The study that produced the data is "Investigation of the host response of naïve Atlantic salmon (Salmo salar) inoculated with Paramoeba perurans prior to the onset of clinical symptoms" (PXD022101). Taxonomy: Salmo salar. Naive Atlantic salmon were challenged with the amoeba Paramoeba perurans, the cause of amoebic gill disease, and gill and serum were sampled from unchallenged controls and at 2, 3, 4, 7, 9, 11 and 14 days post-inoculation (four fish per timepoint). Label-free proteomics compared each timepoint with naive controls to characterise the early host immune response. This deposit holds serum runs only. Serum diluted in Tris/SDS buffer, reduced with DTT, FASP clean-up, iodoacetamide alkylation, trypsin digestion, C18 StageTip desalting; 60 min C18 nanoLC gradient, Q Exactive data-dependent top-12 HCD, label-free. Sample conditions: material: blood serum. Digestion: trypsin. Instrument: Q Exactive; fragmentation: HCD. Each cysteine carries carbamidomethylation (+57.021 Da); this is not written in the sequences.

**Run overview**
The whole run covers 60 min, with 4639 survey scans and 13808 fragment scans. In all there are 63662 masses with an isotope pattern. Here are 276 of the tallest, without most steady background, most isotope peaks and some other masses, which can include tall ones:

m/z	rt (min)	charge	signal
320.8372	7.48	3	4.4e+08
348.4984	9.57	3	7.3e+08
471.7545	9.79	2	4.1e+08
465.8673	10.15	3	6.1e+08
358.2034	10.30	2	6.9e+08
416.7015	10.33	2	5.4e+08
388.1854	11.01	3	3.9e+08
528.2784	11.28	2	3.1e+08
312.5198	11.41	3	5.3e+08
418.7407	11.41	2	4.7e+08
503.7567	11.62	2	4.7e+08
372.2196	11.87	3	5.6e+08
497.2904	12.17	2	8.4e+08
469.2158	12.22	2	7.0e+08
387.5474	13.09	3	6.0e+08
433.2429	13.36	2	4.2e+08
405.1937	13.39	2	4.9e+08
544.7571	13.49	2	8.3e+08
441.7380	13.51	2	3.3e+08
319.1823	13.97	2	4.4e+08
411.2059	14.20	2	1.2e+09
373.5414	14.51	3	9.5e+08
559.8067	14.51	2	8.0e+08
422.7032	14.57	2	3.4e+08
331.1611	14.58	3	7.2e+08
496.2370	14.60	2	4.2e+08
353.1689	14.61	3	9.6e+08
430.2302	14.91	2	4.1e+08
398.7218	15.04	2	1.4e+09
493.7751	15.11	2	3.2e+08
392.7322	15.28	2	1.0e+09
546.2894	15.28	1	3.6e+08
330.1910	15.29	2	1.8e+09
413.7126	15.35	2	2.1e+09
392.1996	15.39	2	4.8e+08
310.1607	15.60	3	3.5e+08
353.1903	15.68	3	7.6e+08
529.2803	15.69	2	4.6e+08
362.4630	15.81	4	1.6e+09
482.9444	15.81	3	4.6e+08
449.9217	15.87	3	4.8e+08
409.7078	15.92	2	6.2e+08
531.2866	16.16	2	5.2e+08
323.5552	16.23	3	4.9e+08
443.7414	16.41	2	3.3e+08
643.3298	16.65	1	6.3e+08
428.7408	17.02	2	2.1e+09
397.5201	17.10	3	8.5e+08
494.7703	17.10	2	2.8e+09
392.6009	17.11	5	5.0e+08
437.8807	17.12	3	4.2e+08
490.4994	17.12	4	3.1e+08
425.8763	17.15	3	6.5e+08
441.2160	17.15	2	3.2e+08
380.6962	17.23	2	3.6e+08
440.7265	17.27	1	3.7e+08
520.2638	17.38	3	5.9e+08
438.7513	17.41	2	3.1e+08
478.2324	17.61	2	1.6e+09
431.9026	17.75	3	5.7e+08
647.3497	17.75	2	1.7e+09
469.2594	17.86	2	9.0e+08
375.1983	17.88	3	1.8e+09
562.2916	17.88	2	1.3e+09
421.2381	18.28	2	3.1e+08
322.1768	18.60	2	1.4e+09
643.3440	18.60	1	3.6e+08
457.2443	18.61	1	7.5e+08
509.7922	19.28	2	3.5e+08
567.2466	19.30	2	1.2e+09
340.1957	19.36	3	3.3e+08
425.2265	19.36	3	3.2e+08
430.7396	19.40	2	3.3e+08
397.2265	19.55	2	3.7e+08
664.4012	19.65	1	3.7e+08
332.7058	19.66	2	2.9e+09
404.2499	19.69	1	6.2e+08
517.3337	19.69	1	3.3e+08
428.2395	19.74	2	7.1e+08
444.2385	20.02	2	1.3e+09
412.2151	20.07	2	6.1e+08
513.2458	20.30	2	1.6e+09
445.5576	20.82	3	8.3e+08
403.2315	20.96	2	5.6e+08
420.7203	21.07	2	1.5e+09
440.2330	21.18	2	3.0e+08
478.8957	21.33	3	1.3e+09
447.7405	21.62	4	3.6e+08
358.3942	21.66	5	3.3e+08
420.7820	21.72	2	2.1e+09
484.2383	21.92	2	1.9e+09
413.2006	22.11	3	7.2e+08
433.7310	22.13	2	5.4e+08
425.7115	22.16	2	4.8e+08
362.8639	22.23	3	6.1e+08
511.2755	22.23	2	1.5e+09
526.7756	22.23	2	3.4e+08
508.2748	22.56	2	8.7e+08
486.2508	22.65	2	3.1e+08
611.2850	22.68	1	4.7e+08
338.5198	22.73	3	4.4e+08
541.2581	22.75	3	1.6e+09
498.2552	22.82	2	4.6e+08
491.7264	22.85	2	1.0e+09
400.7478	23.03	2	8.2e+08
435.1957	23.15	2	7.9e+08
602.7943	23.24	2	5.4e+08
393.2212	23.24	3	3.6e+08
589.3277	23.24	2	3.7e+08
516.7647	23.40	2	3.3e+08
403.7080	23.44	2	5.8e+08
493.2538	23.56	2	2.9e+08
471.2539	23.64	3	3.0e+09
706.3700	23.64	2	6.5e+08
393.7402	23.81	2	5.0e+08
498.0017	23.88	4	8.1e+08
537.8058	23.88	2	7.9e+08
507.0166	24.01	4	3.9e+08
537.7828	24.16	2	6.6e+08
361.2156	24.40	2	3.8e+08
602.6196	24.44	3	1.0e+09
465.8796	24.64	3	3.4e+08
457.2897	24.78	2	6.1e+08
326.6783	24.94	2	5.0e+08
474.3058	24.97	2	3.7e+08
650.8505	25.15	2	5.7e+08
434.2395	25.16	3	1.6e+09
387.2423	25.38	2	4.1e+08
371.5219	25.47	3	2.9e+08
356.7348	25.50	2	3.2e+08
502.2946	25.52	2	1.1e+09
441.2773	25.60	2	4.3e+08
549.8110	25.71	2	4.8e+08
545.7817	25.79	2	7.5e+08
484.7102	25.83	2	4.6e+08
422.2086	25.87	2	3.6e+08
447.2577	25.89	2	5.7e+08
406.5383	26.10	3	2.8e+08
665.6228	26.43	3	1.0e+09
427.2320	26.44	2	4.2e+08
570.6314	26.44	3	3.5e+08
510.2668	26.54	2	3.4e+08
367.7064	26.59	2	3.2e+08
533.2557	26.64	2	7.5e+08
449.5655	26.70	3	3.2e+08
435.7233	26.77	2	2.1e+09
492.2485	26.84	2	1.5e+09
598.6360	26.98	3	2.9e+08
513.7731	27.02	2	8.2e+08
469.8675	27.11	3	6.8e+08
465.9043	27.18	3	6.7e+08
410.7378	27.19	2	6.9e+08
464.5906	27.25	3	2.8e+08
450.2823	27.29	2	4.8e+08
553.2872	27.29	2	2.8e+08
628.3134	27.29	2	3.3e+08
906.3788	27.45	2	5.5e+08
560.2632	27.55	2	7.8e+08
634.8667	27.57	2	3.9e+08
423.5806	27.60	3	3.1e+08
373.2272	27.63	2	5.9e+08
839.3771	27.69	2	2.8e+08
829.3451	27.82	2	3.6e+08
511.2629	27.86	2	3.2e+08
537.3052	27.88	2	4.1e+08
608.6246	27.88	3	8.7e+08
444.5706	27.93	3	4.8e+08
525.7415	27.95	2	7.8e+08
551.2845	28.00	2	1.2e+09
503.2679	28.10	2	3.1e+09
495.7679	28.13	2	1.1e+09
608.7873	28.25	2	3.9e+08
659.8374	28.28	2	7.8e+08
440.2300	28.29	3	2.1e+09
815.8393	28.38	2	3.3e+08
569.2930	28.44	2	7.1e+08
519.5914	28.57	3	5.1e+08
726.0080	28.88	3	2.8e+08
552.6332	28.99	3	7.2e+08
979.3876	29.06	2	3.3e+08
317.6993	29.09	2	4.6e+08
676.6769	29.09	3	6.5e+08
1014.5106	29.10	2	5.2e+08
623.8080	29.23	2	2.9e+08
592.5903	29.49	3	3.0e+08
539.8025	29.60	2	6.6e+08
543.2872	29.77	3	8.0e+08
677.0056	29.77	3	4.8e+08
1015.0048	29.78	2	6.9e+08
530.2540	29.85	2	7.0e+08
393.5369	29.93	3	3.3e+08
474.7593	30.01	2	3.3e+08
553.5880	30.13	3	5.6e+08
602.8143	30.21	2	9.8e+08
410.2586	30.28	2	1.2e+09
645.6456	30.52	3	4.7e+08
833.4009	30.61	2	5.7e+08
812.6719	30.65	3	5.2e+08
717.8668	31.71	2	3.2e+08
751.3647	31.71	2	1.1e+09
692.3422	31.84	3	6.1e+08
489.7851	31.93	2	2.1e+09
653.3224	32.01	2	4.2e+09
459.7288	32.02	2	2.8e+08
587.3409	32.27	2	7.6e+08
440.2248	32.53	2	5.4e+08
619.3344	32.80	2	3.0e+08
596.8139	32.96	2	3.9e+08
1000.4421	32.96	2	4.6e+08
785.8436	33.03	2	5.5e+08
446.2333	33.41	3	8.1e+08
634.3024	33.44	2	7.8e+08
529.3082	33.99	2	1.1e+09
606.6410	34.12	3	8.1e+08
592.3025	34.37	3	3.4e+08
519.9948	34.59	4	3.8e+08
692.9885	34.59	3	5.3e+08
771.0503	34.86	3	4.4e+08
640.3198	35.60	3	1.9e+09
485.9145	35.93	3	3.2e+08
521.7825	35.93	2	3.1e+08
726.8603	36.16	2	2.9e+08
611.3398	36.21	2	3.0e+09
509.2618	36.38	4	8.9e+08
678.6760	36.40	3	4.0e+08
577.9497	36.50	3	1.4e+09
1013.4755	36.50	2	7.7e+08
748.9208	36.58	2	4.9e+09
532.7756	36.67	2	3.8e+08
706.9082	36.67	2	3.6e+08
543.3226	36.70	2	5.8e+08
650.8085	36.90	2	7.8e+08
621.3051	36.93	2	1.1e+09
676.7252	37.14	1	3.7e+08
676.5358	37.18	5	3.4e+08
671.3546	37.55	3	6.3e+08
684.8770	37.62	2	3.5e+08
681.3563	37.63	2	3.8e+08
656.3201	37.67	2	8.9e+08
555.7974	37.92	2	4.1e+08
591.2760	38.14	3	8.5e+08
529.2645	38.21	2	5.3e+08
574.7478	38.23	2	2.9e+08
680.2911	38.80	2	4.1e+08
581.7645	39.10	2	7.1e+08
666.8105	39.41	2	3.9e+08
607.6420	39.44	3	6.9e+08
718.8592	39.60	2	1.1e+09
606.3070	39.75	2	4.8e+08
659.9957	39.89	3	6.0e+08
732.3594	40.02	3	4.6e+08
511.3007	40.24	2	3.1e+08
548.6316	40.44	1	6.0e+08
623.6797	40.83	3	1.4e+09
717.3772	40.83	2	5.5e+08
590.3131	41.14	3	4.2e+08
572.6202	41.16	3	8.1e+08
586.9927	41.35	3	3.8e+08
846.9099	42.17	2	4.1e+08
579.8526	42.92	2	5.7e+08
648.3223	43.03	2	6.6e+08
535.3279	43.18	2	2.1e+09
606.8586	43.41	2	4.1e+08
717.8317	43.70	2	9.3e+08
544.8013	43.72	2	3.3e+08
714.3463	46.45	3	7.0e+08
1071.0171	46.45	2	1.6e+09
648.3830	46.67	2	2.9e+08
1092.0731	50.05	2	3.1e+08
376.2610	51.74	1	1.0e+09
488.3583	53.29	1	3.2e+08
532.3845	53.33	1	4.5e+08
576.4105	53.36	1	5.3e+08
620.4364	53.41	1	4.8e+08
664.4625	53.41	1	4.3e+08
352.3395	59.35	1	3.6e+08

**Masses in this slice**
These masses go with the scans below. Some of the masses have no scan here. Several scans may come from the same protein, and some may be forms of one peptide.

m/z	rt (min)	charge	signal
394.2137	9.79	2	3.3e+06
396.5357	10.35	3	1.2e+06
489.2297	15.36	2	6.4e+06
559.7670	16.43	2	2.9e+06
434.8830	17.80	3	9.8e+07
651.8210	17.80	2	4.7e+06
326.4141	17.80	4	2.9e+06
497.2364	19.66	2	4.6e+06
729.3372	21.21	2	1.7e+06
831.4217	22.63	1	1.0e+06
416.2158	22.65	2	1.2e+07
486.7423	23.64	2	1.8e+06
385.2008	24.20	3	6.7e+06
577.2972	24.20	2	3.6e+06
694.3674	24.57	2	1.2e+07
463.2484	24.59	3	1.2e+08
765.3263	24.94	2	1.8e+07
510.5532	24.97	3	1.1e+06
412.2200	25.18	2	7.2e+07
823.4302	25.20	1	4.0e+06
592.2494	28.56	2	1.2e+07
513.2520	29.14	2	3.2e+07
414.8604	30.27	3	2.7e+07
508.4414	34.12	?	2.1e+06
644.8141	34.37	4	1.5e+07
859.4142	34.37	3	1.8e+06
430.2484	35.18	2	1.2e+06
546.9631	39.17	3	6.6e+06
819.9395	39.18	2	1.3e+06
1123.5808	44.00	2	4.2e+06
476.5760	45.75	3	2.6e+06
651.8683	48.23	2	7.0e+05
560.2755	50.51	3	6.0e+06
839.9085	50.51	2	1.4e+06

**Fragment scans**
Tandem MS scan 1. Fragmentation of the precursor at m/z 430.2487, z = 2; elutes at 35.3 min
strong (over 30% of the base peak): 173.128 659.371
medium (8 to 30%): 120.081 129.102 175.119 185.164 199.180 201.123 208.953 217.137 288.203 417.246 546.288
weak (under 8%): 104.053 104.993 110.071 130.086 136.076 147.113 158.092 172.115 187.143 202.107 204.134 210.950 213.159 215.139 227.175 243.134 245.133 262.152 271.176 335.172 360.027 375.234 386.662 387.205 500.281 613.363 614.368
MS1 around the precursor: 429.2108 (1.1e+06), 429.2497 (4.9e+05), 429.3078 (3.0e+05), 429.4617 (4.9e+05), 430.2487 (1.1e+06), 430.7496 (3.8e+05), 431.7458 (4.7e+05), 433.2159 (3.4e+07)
Candidate: SLLEELR
ID confidence: very weak, 35%
Next best: SIIEELR [very weak, 30%]; SLLEEIR [very weak, 30%]
Leucine and isoleucine cannot be told apart here.
Protein: Bifunctional epoxide hydrolase 2 isoform X1 (LOC106604359, A0ABM3E855)
Fragment ions (top candidate): y1 at 175.12; y2 at 288.20; y3 at 417.25; y4 at 546.29; y5 at 659.37; b2 at 201.12; y1-NH3 at 158.09; y2-NH3 at 271.18; a2 at 173.13; internal LL-CO at 199.18; internal LE-CO at 215.14; internal LL at 227.18; internal LE at 243.13

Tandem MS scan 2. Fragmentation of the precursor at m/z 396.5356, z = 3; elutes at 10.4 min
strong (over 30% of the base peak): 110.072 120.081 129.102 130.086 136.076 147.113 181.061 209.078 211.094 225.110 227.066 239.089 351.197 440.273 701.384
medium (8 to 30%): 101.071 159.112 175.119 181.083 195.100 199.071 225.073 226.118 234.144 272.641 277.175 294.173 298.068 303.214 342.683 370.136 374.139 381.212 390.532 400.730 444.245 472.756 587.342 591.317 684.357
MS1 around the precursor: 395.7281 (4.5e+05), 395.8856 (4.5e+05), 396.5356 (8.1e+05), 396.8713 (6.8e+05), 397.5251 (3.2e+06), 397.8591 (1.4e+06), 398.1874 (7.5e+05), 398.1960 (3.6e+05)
Candidate: QDGSVNFHRK
ID confidence: very strong, 99%
Protein: Microfibril-associated glycoprotein 4-like isoform X1 (LOC106591053, A0A1S3QCJ5)
Fragment ions: y1 at 147.11; y2 at 303.21; y3 at 440.27; y4 at 587.34; y4(2+) at 294.17; y5 at 701.38; y5(2+) at 351.20; y6(2+) at 400.73; y7(2+) at 444.25; y8(2+) at 472.76; y1-H2O at 129.10; y1-NH3 at 130.09; y5-NH3 at 684.36; y5-NH3(2+) at 342.68; b2-NH3 at 227.07; b4-H2O at 370.14; a1 at 101.07; prec-H2O(3+) at 390.53; imm. H at 110.07; imm. F at 120.08

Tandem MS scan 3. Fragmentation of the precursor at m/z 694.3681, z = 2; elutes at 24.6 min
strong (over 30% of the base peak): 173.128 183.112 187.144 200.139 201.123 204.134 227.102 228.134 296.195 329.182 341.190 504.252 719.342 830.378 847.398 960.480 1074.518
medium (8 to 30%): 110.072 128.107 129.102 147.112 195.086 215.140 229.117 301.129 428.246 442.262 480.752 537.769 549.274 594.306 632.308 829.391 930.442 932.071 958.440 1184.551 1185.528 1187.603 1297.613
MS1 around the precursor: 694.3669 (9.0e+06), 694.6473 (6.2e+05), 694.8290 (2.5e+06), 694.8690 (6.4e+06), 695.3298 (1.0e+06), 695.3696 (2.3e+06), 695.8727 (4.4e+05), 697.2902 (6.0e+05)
Candidate: VTLNLQSQYHGK
ID confidence: very strong, 99%
Protein: Alpha-2-macroglobulin (LOC106580921, A0A1S3NRT6)
Fragment ions: y1 at 147.11; y2 at 204.13; y3 at 341.19; y4 at 504.25; y5 at 632.31; y6 at 719.34; y7 at 847.40; y8 at 960.48; y9 at 1074.52; y9(2+) at 537.77; y10 at 1187.60; y10(2+) at 594.31; b2 at 201.12; b4 at 428.25; y1-H2O at 129.10; y7-H2O at 829.39; y7-NH3 at 830.38; b2-H2O at 183.11; b3-H2O at 296.20; a2 at 173.13; internal HG at 195.09; internal LN-CO at 200.14; internal LN at 228.13; internal YH at 301.13; internal TLN at 329.18; internal TLNL at 442.26; imm. H at 110.07

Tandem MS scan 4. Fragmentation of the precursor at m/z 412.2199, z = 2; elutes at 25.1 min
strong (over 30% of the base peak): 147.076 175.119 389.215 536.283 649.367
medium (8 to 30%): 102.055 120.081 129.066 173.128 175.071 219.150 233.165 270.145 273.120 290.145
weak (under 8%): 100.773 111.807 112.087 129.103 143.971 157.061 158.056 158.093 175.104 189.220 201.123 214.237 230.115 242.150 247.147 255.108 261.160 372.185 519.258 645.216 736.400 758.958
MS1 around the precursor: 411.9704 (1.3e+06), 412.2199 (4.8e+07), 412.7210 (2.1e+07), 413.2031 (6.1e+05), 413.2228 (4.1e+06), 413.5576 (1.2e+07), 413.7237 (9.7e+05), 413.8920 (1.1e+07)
Candidate: SSLFVDR
ID confidence: very strong, 99%
Protein: Alpha-2-macroglobulin (LOC106580921, A0A1S3NRT6)
Fragment ions: y1 at 175.12; y2 at 290.15; y3 at 389.22; y4 at 536.28; y5 at 649.37; y6 at 736.40; b2 at 175.07; y1-NH3 at 158.09; y2-NH3 at 273.12; y3-NH3 at 372.19; y4-NH3 at 519.26; b2-H2O at 157.06; b3-H2O at 270.15; a2 at 147.08; internal SL-CO at 173.13; internal SL at 201.12; internal FV-CO at 219.15; internal LF-CO at 233.17; internal FV at 247.15; internal LF at 261.16; imm. R-NH3 at 112.09; imm. F at 120.08

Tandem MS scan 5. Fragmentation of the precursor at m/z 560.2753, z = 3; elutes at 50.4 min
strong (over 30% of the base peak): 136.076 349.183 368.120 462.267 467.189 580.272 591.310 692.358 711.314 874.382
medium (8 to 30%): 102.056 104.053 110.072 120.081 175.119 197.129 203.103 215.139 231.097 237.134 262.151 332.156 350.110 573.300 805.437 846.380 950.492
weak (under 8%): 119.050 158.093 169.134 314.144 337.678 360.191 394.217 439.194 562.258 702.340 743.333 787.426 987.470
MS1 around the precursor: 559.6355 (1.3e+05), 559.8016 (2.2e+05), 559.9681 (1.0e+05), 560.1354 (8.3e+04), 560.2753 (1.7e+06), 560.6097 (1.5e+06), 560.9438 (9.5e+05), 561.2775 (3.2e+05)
Candidate: DDHVLMYLTELSSR
ID confidence: very strong, 99%
Protein: Alpha-2-macroglobulin (LOC106580921, A0A1S3NRT6)
Fragment ions: y1 at 175.12; y2 at 262.15; y3 at 349.18; y4 at 462.27; y5 at 591.31; y6 at 692.36; y7 at 805.44; b3 at 368.12; b4 at 467.19; b5 at 580.27; b6 at 711.31; b7 at 874.38; b8 at 987.47; y1-NH3 at 158.09; y3-NH3 at 332.16; y5-H2O at 573.30; y6-H2O(2+) at 337.68; y7-H2O at 787.43; y7-H2O(2+) at 394.22; y8-H2O at 950.49; b3-H2O at 350.11; b5-H2O at 562.26; a4 at 439.19; a7 at 846.38; internal LT-H2O at 197.13; internal TE-CO at 203.10; internal LT at 215.14; internal TE at 231.10; internal HV at 237.13; imm. E at 102.06; imm. M at 104.05; imm. H at 110.07; imm. Y at 136.08

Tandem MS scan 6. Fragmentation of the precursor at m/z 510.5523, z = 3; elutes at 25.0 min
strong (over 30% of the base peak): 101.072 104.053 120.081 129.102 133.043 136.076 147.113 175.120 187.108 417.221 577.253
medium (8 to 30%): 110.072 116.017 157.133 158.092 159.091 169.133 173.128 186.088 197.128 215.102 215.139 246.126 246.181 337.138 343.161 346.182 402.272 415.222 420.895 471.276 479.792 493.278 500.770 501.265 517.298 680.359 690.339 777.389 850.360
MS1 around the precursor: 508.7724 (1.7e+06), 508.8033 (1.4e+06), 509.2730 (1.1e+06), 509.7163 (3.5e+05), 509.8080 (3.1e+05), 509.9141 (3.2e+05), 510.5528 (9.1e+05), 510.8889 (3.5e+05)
Candidate: DVQYSSCLCANGR
ID confidence: very strong, 99%
Protein: Alpha-2-macroglobulin (LOC106580921, A0A1S3NRT6)
Fragment ions: y1 at 175.12; y3 at 346.18; y4 at 417.22; y5 at 577.25; y6 at 690.34; y7 at 850.36; b2 at 215.10; b3 at 343.16; y1-NH3 at 158.09; a2 at 187.11; internal AN at 186.09; imm. Q at 101.07; imm. C(cam) at 133.04; imm. Y at 136.08

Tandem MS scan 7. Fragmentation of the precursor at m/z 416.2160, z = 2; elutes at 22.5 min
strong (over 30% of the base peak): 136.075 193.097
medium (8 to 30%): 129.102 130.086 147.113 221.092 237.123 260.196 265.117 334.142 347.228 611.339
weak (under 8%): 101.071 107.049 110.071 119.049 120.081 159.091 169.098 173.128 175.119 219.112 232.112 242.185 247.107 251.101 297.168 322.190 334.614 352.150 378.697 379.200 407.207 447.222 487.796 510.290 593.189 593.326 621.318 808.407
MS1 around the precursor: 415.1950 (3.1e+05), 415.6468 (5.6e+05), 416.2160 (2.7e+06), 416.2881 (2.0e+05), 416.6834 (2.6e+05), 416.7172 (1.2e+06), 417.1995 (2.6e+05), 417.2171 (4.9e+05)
Candidate: GYTYSLK
ID confidence: very strong, 99%
Protein: Microfibril-associated glycoprotein 4-like isoform X1 (LOC106591053, A0A1S3QCJ5)
Fragment ions: y1 at 147.11; y2 at 260.20; y3 at 347.23; y4 at 510.29; y5 at 611.34; b2 at 221.09; y1-H2O at 129.10; y1-NH3 at 130.09; y2-H2O at 242.19; y5-H2O at 593.33; y5-H2O(2+) at 297.17; y6-H2O(2+) at 378.70; a2 at 193.10; prec-H2O(2+) at 407.21; internal YT-CO at 237.12; internal YT-H2O at 247.11; internal YS at 251.10; internal YT at 265.12; internal TYS at 352.15; imm. Y at 136.08

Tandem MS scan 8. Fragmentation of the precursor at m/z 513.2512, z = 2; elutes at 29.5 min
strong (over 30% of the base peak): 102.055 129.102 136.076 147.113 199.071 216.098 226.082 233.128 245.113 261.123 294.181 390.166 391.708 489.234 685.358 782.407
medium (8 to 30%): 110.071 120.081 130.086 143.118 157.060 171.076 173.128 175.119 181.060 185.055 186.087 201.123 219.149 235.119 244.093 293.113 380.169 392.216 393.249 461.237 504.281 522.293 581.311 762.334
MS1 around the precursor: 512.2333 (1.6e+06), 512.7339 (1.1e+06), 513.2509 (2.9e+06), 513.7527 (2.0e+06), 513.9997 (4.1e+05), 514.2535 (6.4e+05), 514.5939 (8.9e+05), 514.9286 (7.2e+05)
Candidate: NEPYEVFK
ID confidence: very strong, 99%
Protein: Alpha-2-macroglobulin (LOC106580921, A0A1S3NRT6)
Fragment ions: y1 at 147.11; y2 at 294.18; y3 at 393.25; y4 at 522.29; y5 at 685.36; y6 at 782.41; y6(2+) at 391.71; b2 at 244.09; y1-H2O at 129.10; y1-NH3 at 130.09; y4-H2O at 504.28; b2-H2O at 226.08; a2 at 216.10; internal PY-CO at 233.13; internal PY at 261.12; internal YE at 293.11; internal EPY at 390.17; internal PYEV at 489.23; imm. E at 102.06; imm. F at 120.08; imm. Y at 136.08

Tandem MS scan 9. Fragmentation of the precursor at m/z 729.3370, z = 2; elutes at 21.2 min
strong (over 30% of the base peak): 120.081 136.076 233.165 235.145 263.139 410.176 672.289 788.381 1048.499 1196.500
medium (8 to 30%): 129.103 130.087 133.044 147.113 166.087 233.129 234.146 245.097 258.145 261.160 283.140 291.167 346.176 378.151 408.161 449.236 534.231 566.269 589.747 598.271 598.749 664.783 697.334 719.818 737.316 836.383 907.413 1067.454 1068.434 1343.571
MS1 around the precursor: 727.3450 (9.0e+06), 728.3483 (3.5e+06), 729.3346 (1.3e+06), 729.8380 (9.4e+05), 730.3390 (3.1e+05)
Candidate: YVM(ox)PYPGQTEEK
ID confidence: strong, 90%
Protein: Alpha-2-macroglobulin (LOC106580921, A0A1S3NRT6)
Fragment ions: y1 at 147.11; y7 at 788.38; y9 at 1048.50; y10(2+) at 598.27; b2 at 263.14; b3 at 410.18; y1-H2O at 129.10; y1-NH3 at 130.09; y2-H2O at 258.15; y10-CH4SO(2+) at 566.27; b3-CH4SO at 346.18; a2 at 235.15; prec-CH4SO(2+) at 697.33; internal M(ox)P at 245.10; internal PGQ at 283.14; internal M(ox)PY at 408.16; imm. Y at 136.08

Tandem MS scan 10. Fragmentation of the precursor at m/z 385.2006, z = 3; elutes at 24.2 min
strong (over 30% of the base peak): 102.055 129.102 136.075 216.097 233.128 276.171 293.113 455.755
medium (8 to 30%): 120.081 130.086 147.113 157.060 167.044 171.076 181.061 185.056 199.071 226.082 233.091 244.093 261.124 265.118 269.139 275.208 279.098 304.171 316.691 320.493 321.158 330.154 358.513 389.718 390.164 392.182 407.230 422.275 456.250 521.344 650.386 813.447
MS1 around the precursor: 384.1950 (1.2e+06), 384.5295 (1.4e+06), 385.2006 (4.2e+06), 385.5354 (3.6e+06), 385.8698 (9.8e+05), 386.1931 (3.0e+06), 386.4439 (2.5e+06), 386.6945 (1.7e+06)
Compared with scan 8, this peptide measures about 128.09 Da heavier. Recurring here: that scan's b2 and y1. Shifted by that mass, divided by the ion's charge: scan 8's y2 to 422.28 (y3 here), y3 to 521.34 (y4 here), y4 to 650.39 (y5 here), y5 to 813.45 (y6 here), y6(2+) to 455.76 (y7(2+) here).
Candidate: NEPYEVFKK
ID confidence: very strong, 99%
Protein: Alpha-2-macroglobulin (LOC106580921, A0A1S3NRT6)
Fragment ions: y1 at 147.11; y2 at 275.21; y3 at 422.28; y4 at 521.34; y5 at 650.39; y6 at 813.45; y6(2+) at 407.23; y7(2+) at 455.76; y7(3+) at 304.17; b2 at 244.09; y1-H2O at 129.10; y1-NH3 at 130.09; y5-H2O(2+) at 316.69; b2-H2O at 226.08; a2 at 216.10; internal PY-CO at 233.13; internal PY at 261.12; internal YE-CO at 265.12; internal FK at 276.17; internal YE at 293.11; internal EPY at 390.16; internal YEV at 392.18; imm. E at 102.06; imm. F at 120.08; imm. Y at 136.08

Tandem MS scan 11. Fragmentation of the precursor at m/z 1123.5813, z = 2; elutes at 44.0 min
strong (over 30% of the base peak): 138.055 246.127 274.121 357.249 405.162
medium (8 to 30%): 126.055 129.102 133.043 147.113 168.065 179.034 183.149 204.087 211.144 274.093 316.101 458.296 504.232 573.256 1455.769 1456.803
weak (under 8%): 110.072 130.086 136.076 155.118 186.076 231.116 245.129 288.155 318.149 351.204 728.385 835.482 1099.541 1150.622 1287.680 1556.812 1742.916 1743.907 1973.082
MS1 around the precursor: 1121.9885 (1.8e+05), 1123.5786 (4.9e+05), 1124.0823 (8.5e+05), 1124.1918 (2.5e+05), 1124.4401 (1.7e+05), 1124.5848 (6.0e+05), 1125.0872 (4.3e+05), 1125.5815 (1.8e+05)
Candidate: CIMVSVTPAHSLDYTLTPLK
ID confidence: very strong, 99%
Protein: Alpha-2-macroglobulin (LOC106580921, A0A1S3NRT6)
Fragment ions: y1 at 147.11; y3 at 357.25; y4 at 458.30; y7 at 835.48; y10 at 1150.62; y11 at 1287.68; y13 at 1455.77; y13(2+) at 728.39; y14 at 1556.81; y16 at 1742.92; b2 at 274.12; b3 at 405.16; b4 at 504.23; y1-H2O at 129.10; y1-NH3 at 130.09; b5-H2O at 573.26; a1 at 133.04; a2 at 246.13; internal PL-CO at 183.15; internal PL at 211.14; internal MV at 231.12; internal IM at 245.13; internal SVT at 288.16; imm. H at 110.07; imm. Y at 136.08; y16+i at 1743.91

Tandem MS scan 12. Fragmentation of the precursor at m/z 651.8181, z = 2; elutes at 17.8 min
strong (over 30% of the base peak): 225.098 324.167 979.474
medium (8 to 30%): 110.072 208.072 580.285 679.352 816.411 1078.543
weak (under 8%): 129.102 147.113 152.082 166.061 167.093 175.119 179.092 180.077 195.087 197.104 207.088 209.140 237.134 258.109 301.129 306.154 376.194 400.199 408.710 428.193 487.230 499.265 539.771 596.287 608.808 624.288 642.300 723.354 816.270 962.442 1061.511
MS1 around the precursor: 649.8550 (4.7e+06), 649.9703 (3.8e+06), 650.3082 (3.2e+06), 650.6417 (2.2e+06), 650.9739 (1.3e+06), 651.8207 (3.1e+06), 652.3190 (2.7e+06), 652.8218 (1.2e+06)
Candidate: SHVYHVGFSNR
ID confidence: very strong, 99%
Protein: Alpha-2-macroglobulin (LOC106580921, A0A1S3NRT6)
Fragment ions: y1 at 175.12; y3 at 376.19; y5 at 580.29; y6 at 679.35; y7 at 816.41; y7(2+) at 408.71; y8 at 979.47; y9 at 1078.54; y9(2+) at 539.77; b2 at 225.10; b3 at 324.17; b4 at 487.23; b5 at 624.29; b6 at 723.35; y7-NH3(2+) at 400.20; y8-NH3 at 962.44; y9-NH3 at 1061.51; b2-H2O at 207.09; b3-H2O at 306.15; a2 at 197.10; internal HV-CO at 209.14; internal HV at 237.13; internal YH at 301.13; internal VYHV at 499.27; imm. H at 110.07

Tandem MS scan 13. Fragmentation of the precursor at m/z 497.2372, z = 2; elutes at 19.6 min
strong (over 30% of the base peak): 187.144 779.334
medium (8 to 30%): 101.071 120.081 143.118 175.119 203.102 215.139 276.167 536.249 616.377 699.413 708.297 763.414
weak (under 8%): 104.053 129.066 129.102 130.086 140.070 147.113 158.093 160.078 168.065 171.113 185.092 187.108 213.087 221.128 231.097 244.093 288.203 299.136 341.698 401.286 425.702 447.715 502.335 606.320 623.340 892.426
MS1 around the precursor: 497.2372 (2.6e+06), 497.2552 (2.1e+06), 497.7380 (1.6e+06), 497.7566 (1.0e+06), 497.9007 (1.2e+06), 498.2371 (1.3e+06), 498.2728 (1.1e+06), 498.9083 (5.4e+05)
Candidate: TLAGDMETR
ID confidence: very strong, 99%
Protein: Alpha-2-macroglobulin (LOC106580921, A0A1S3NRT6)
Fragment ions: y1 at 175.12; y2 at 276.17; y4 at 536.25; y6 at 708.30; y7 at 779.33; y8 at 892.43; b2 at 215.14; y1-NH3 at 158.09; a2 at 187.14; internal AG-CO at 101.07; internal AG at 129.07; internal ET-CO at 203.10; internal ET-H2O at 213.09; internal ET at 231.10; internal AGD at 244.09; imm. M at 104.05

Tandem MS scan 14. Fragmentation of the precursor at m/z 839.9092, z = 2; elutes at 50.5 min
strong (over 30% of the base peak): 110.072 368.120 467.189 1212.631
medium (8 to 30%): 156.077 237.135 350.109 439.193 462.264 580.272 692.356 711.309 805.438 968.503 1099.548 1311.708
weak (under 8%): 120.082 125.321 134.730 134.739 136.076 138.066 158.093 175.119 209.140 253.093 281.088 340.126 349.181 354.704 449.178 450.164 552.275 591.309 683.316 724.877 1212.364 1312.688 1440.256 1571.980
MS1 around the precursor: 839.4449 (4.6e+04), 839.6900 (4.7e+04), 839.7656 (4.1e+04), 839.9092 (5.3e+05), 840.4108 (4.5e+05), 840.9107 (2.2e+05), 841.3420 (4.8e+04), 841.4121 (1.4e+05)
The same neutral mass as scan 5, in a different charge state and at about the same time. The peaks in common include scan 5's b5, b6, y1, y3, y4, y5, y6 and y7.
Candidate: DDHVLMYLTELSSR
ID confidence: very strong, 99%
Protein: Alpha-2-macroglobulin (LOC106580921, A0A1S3NRT6)
Fragment ions: y1 at 175.12; y3 at 349.18; y4 at 462.26; y5 at 591.31; y6 at 692.36; y7 at 805.44; y8 at 968.50; y9 at 1099.55; y10 at 1212.63; y11 at 1311.71; y12(2+) at 724.88; b3 at 368.12; b4 at 467.19; b5 at 580.27; b6 at 711.31; y1-NH3 at 158.09; b3-H2O at 350.11; b4-H2O at 449.18; a3 at 340.13; a4 at 439.19; a5 at 552.28; a6 at 683.32; internal HV-CO at 209.14; internal HV at 237.14; internal DH at 253.09; imm. H at 110.07; imm. Y at 136.08

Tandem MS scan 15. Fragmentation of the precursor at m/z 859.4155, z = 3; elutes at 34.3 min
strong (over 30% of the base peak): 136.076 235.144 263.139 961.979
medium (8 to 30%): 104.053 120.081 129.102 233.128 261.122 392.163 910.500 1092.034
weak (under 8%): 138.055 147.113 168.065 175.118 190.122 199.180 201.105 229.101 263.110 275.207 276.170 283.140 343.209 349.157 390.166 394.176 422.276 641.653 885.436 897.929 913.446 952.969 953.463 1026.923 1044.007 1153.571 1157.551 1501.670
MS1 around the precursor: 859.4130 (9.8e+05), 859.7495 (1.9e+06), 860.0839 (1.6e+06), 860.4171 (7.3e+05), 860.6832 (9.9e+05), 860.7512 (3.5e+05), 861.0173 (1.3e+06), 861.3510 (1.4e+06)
Compared with scan 10, this peptide measures about 1422.64 Da heavier. Shared peaks include scan 10's y1, y2 and y3.
Candidate: YVMPYPGQTEEKNEPYEVFKK
ID confidence: strong, 90%
Protein: Alpha-2-macroglobulin (LOC106580921, A0A1S3NRT6)
Fragment ions: y1 at 147.11; y2 at 275.21; y3 at 422.28; y7 at 910.50; y15(2+) at 913.45; y16(2+) at 961.98; y18(2+) at 1092.03; y19(2+) at 1157.55; b2 at 263.14; b3 at 394.18; y1-H2O at 129.10; y16-H2O(2+) at 952.97; y16-NH3(2+) at 953.46; a2 at 235.14; internal MP-CO at 201.11; internal MP at 229.10; internal PY-CO at 233.13; internal PY at 261.12; internal FK at 276.17; internal PGQ at 283.14; internal EPY at 390.17; internal MPY at 392.16; imm. M at 104.05; imm. F at 120.08; imm. Y at 136.08

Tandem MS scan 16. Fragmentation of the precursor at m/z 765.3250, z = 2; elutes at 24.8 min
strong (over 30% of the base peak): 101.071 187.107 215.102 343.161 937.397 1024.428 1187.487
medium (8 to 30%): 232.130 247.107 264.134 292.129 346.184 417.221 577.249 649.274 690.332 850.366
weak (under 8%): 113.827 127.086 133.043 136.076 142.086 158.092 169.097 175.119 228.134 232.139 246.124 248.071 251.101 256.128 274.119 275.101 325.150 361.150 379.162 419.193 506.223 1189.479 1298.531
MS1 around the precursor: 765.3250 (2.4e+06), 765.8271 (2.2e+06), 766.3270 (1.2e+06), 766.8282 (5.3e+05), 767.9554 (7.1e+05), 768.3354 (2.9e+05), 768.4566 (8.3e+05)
Same neutral mass as scan 6, at another charge and at about the same time. Recurring here: that scan's b2, b3, y1, y3, y4, y5, y6 and y7.
Candidate: DVQYSSCLCANGR
ID confidence: very strong, 99%
Protein: Alpha-2-macroglobulin (LOC106580921, A0A1S3NRT6)
Fragment ions: y1 at 175.12; y2 at 232.14; y3 at 346.18; y4 at 417.22; y5 at 577.25; y6 at 690.33; y7 at 850.37; y8 at 937.40; y9 at 1024.43; y10 at 1187.49; b2 at 215.10; b3 at 343.16; b4 at 506.22; b11 at 1298.53; y1-NH3 at 158.09; y11-H2O(2+) at 649.27; b3-H2O at 325.15; a2 at 187.11; internal VQ at 228.13; internal SC at 248.07; internal YS at 251.10; internal QY-CO at 264.13; internal CL at 274.12; internal QY at 292.13; internal QYS-H2O at 361.15; internal QYS at 379.16; imm. Q at 101.07; imm. C(cam) at 133.04; imm. Y at 136.08

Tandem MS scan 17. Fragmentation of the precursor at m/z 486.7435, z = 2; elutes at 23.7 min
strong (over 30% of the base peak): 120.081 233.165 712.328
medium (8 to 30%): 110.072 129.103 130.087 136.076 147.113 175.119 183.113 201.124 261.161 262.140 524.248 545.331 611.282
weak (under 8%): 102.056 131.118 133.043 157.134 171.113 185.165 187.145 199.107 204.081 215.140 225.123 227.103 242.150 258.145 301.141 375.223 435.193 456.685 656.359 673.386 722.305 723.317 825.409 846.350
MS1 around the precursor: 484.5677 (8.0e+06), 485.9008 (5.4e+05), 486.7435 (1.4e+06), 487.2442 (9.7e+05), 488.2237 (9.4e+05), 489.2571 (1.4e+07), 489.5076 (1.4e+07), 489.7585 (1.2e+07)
Candidate: FLTSGYQ(deam)R
ID confidence: strong, 95%
Protein: Alpha-2-macroglobulin (LOC106580921, A0A1S3NRT6)
Fragment ions: y1 at 175.12; y4 at 524.25; y5 at 611.28; y6 at 712.33; y7 at 825.41; b2 at 261.16; a2 at 233.17; internal LT-CO at 187.15; internal LT at 215.14; imm. F at 120.08; imm. Y at 136.08

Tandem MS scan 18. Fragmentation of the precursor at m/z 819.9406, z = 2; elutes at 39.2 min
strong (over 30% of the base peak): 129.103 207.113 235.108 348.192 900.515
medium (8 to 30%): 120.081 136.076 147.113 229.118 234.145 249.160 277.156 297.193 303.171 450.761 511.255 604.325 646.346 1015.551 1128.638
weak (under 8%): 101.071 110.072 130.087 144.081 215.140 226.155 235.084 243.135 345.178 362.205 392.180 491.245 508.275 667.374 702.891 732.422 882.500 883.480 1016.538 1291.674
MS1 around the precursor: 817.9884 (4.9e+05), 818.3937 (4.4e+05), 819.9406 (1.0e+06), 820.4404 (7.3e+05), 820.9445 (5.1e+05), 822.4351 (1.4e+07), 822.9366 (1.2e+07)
Candidate: SFIYIDPAKIEQSK
ID confidence: very strong, 99%
Protein: Alpha-2-macroglobulin (LOC106580921, A0A1S3NRT6)
Fragment ions: y1 at 147.11; y2 at 234.15; y3 at 362.21; y4 at 491.25; y5 at 604.33; y6 at 732.42; y8 at 900.52; y8(2+) at 450.76; y9 at 1015.55; y9(2+) at 508.28; y10 at 1128.64; y11 at 1291.67; y11(2+) at 646.35; y12(2+) at 702.89; b2 at 235.11; b3 at 348.19; b4 at 511.26; y1-H2O at 129.10; y1-NH3 at 130.09; y3-NH3 at 345.18; y8-H2O at 882.50; y8-NH3 at 883.48; a2 at 207.11; internal IE-CO at 215.14; internal ID at 229.12; internal IE at 243.14; internal IY-CO at 249.16; internal IY at 277.16; internal PAK at 297.19; internal YID at 392.18; internal PAKIEQ at 667.37; imm. Q at 101.07; imm. F at 120.08; imm. Y at 136.08

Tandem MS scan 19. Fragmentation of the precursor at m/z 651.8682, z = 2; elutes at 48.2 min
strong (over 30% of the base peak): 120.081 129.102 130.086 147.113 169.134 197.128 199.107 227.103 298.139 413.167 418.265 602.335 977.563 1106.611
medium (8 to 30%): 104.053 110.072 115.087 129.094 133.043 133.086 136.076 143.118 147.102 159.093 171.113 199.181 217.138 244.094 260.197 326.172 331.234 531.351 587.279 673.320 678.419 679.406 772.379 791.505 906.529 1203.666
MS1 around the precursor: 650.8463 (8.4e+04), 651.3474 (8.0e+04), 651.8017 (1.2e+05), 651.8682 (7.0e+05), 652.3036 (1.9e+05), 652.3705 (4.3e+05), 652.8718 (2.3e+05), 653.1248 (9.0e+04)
Candidate: VPEADLFISALK
ID confidence: very strong, 99%
Protein: Bifunctional epoxide hydrolase 2 isoform X1 (LOC106604359, A0ABM3E855)
Fragment ions: y1 at 147.11; y2 at 260.20; y3 at 331.23; y4 at 418.27; y5 at 531.35; y6 at 678.42; y7 at 791.51; y8 at 906.53; y9 at 977.56; y10 at 1106.61; y11 at 1203.67; y11(2+) at 602.34; b2 at 197.13; b3 at 326.17; y1-H2O at 129.10; y1-NH3 at 130.09; a2 at 169.13; internal PE-CO at 199.11; internal PE at 227.10; internal PEA at 298.14; internal PEAD at 413.17; internal PEADLF at 673.32; imm. F at 120.08

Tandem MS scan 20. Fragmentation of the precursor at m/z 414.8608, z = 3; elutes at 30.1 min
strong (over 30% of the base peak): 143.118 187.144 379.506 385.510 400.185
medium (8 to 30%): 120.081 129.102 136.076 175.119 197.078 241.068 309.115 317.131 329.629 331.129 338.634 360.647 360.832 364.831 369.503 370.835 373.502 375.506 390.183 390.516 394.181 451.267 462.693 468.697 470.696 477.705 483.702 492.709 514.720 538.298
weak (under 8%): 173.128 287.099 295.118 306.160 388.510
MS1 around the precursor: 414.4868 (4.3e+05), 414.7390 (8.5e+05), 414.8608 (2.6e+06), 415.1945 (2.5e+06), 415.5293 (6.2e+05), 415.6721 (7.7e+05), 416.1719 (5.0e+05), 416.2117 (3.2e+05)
Candidate: no confident match

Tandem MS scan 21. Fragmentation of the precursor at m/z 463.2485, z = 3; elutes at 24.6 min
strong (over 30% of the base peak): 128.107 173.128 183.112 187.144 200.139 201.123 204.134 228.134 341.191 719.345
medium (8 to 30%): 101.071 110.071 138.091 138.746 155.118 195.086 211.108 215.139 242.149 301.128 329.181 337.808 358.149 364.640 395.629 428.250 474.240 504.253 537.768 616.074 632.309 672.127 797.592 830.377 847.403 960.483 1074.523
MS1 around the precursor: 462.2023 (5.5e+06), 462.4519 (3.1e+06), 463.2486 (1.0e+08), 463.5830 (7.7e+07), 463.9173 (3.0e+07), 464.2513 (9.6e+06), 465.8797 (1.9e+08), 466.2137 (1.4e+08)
Same neutral mass as scan 3, at another charge and at about the same time. The peaks in common include scan 3's y3, y4, y5, y6, y7, y8, y9 and y9(2+).
Candidate: VTLNLQSQYHGK
ID confidence: very strong, 99%
Protein: Alpha-2-macroglobulin (LOC106580921, A0A1S3NRT6)
Fragment ions: y2 at 204.13; y3 at 341.19; y4 at 504.25; y5 at 632.31; y6 at 719.35; y7 at 847.40; y8 at 960.48; y9 at 1074.52; y9(2+) at 537.77; b2 at 201.12; b4 at 428.25; y7-NH3 at 830.38; b2-H2O at 183.11; a2 at 173.13; internal TL-CO at 187.14; internal HG at 195.09; internal LN-CO at 200.14; internal TL at 215.14; internal LN at 228.13; internal LQ at 242.15; internal YH at 301.13; internal TLN at 329.18; internal YHG at 358.15; imm. Q at 101.07; imm. H at 110.07

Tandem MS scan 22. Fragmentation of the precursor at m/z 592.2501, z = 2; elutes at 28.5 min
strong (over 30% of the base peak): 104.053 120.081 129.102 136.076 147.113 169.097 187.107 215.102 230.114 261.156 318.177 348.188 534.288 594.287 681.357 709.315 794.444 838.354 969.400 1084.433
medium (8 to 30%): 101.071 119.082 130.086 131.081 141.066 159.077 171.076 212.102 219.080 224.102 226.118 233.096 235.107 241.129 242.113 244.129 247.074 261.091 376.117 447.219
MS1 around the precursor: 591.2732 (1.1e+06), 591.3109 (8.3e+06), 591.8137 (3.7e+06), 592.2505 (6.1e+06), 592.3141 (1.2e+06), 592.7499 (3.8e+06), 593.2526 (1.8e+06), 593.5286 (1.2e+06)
Candidate: VDMEDFEGNK
ID confidence: very strong, 99%
Protein: Microfibril-associated glycoprotein 4-like isoform X1 (LOC106591053, A0A1S3QCJ5)
Fragment ions: y1 at 147.11; y2 at 261.16; y3 at 318.18; y4 at 447.22; y5 at 594.29; y6 at 709.32; y7 at 838.35; y8 at 969.40; y9 at 1084.43; b2 at 215.10; y1-H2O at 129.10; y1-NH3 at 130.09; y2-NH3 at 244.13; a2 at 187.11; internal DM-CO at 219.08; internal ME-CO at 233.10; internal DM at 247.07; internal ME at 261.09; internal DME at 376.12; imm. M at 104.05; imm. F at 120.08

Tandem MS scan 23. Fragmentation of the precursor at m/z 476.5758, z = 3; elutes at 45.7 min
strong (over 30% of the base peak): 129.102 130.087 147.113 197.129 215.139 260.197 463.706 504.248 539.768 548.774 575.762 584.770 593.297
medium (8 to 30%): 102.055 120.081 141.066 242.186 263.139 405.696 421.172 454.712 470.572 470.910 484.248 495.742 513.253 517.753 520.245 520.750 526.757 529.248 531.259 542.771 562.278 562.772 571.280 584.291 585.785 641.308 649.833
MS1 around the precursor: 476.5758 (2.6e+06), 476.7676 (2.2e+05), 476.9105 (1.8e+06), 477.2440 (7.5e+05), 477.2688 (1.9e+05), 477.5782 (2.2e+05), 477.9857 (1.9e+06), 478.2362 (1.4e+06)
Candidate: ELTTNMIIVDLK and a calcium ion in place of two protons (+37.947 Da), position not fixed by the fragments
ID confidence: very weak, 20%
Next best: ELTTNMILVDLK with a calcium ion in place of two protons (+37.947 Da); the site is not settled [very weak, 20%]
Leucine and isoleucine cannot be told apart here.
Protein: Alpha-2-macroglobulin (LOC106580921, A0A1S3NRT6), if the peptide is right
Fragment ions (top candidate): y1 at 147.11; y2 at 260.20; y9(2+) at 542.77; y10(2+) at 593.30; y11(2+) at 649.83; y1-H2O at 129.10; y1-NH3 at 130.09; y2-H2O at 242.19; y10-H2O(2+) at 584.29; a1 at 102.06; a2 at 215.14; prec-H2O(3+) at 470.57; prec-H2O(3+)+i at 470.91

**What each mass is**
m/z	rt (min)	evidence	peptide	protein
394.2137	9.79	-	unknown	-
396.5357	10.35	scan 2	QDGSVNFHRK	Microfibril-associated glycoprotein 4-like isoform X1 (A0A1S3QCJ5)
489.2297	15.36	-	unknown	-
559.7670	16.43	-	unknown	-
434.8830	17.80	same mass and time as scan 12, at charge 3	SHVYHVGFSNR	Alpha-2-macroglobulin (A0A1S3NRT6)
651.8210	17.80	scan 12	SHVYHVGFSNR	Alpha-2-macroglobulin (A0A1S3NRT6)
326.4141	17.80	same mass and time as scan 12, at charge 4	SHVYHVGFSNR	Alpha-2-macroglobulin (A0A1S3NRT6)
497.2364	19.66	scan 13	TLAGDMETR	Alpha-2-macroglobulin (A0A1S3NRT6)
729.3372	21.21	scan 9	YVM(ox)PYPGQTEEK	Alpha-2-macroglobulin (A0A1S3NRT6)
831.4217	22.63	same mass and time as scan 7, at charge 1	GYTYSLK	Microfibril-associated glycoprotein 4-like isoform X1 (A0A1S3QCJ5)
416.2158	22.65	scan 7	GYTYSLK	Microfibril-associated glycoprotein 4-like isoform X1 (A0A1S3QCJ5)
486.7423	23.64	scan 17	FLTSGYQ(deam)R	Alpha-2-macroglobulin (A0A1S3NRT6)
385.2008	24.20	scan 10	NEPYEVFKK	Alpha-2-macroglobulin (A0A1S3NRT6)
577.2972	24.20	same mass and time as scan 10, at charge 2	NEPYEVFKK	Alpha-2-macroglobulin (A0A1S3NRT6)
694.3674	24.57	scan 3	VTLNLQSQYHGK	Alpha-2-macroglobulin (A0A1S3NRT6)
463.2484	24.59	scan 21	VTLNLQSQYHGK	Alpha-2-macroglobulin (A0A1S3NRT6)
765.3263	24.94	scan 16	DVQYSSCLCANGR	Alpha-2-macroglobulin (A0A1S3NRT6)
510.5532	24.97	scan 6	DVQYSSCLCANGR	Alpha-2-macroglobulin (A0A1S3NRT6)
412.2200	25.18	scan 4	SSLFVDR	Alpha-2-macroglobulin (A0A1S3NRT6)
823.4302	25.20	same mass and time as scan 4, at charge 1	SSLFVDR	Alpha-2-macroglobulin (A0A1S3NRT6)
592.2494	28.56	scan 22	VDMEDFEGNK	Microfibril-associated glycoprotein 4-like isoform X1 (A0A1S3QCJ5)
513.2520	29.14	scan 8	NEPYEVFK	Alpha-2-macroglobulin (A0A1S3NRT6)
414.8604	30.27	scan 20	unknown	-
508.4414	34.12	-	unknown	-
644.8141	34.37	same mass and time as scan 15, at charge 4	YVMPYPGQTEEKNEPYEVFKK	Alpha-2-macroglobulin (A0A1S3NRT6)
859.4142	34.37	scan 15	YVMPYPGQTEEKNEPYEVFKK	Alpha-2-macroglobulin (A0A1S3NRT6)
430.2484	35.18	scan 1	SLLEELR (I or L uncertain)	Bifunctional epoxide hydrolase 2 isoform X1 (A0ABM3E855)
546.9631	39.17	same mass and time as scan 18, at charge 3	SFIYIDPAKIEQSK	Alpha-2-macroglobulin (A0A1S3NRT6)
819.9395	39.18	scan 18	SFIYIDPAKIEQSK	Alpha-2-macroglobulin (A0A1S3NRT6)
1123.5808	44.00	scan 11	CIMVSVTPAHSLDYTLTPLK	Alpha-2-macroglobulin (A0A1S3NRT6)
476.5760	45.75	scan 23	ELTTNMIIVDLK with a calcium ion in place of two protons (+37.947 Da); the site is not settled (only a guess)	Alpha-2-macroglobulin (A0A1S3NRT6), if the peptide is right
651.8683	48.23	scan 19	VPEADLFISALK	Bifunctional epoxide hydrolase 2 isoform X1 (A0ABM3E855)
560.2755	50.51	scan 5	DDHVLMYLTELSSR	Alpha-2-macroglobulin (A0A1S3NRT6)
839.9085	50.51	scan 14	DDHVLMYLTELSSR	Alpha-2-macroglobulin (A0A1S3NRT6)

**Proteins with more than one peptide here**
- Scans 1 and 19: 2 peptides of Bifunctional epoxide hydrolase 2 isoform X1 (LOC106604359, A0ABM3E855). These scans cover residues 89-95 and 159-170 of its 559 residues.
- Scans 2, 7 and 22: 3 peptides of Microfibril-associated glycoprotein 4-like isoform X1 (LOC106591053, A0A1S3QCJ5). These scans cover residues 71-80, 115-124 and 219-225 of its 236 residues.
- Scans 3, 4, 5, 6, 8, 9, 10, 11, 12, 13, 14, 15, 16, 17, 18 and 21: 13 peptides of Alpha-2-macroglobulin (LOC106580921, A0A1S3NRT6). These scans cover residues 664-684, 711-721, 836-868, 1022-1029, 1065-1078, 1160-1168, 1353-1364, 1393-1399 and 1404-1417 of its 1461 residues. Scan 23 may belong here too.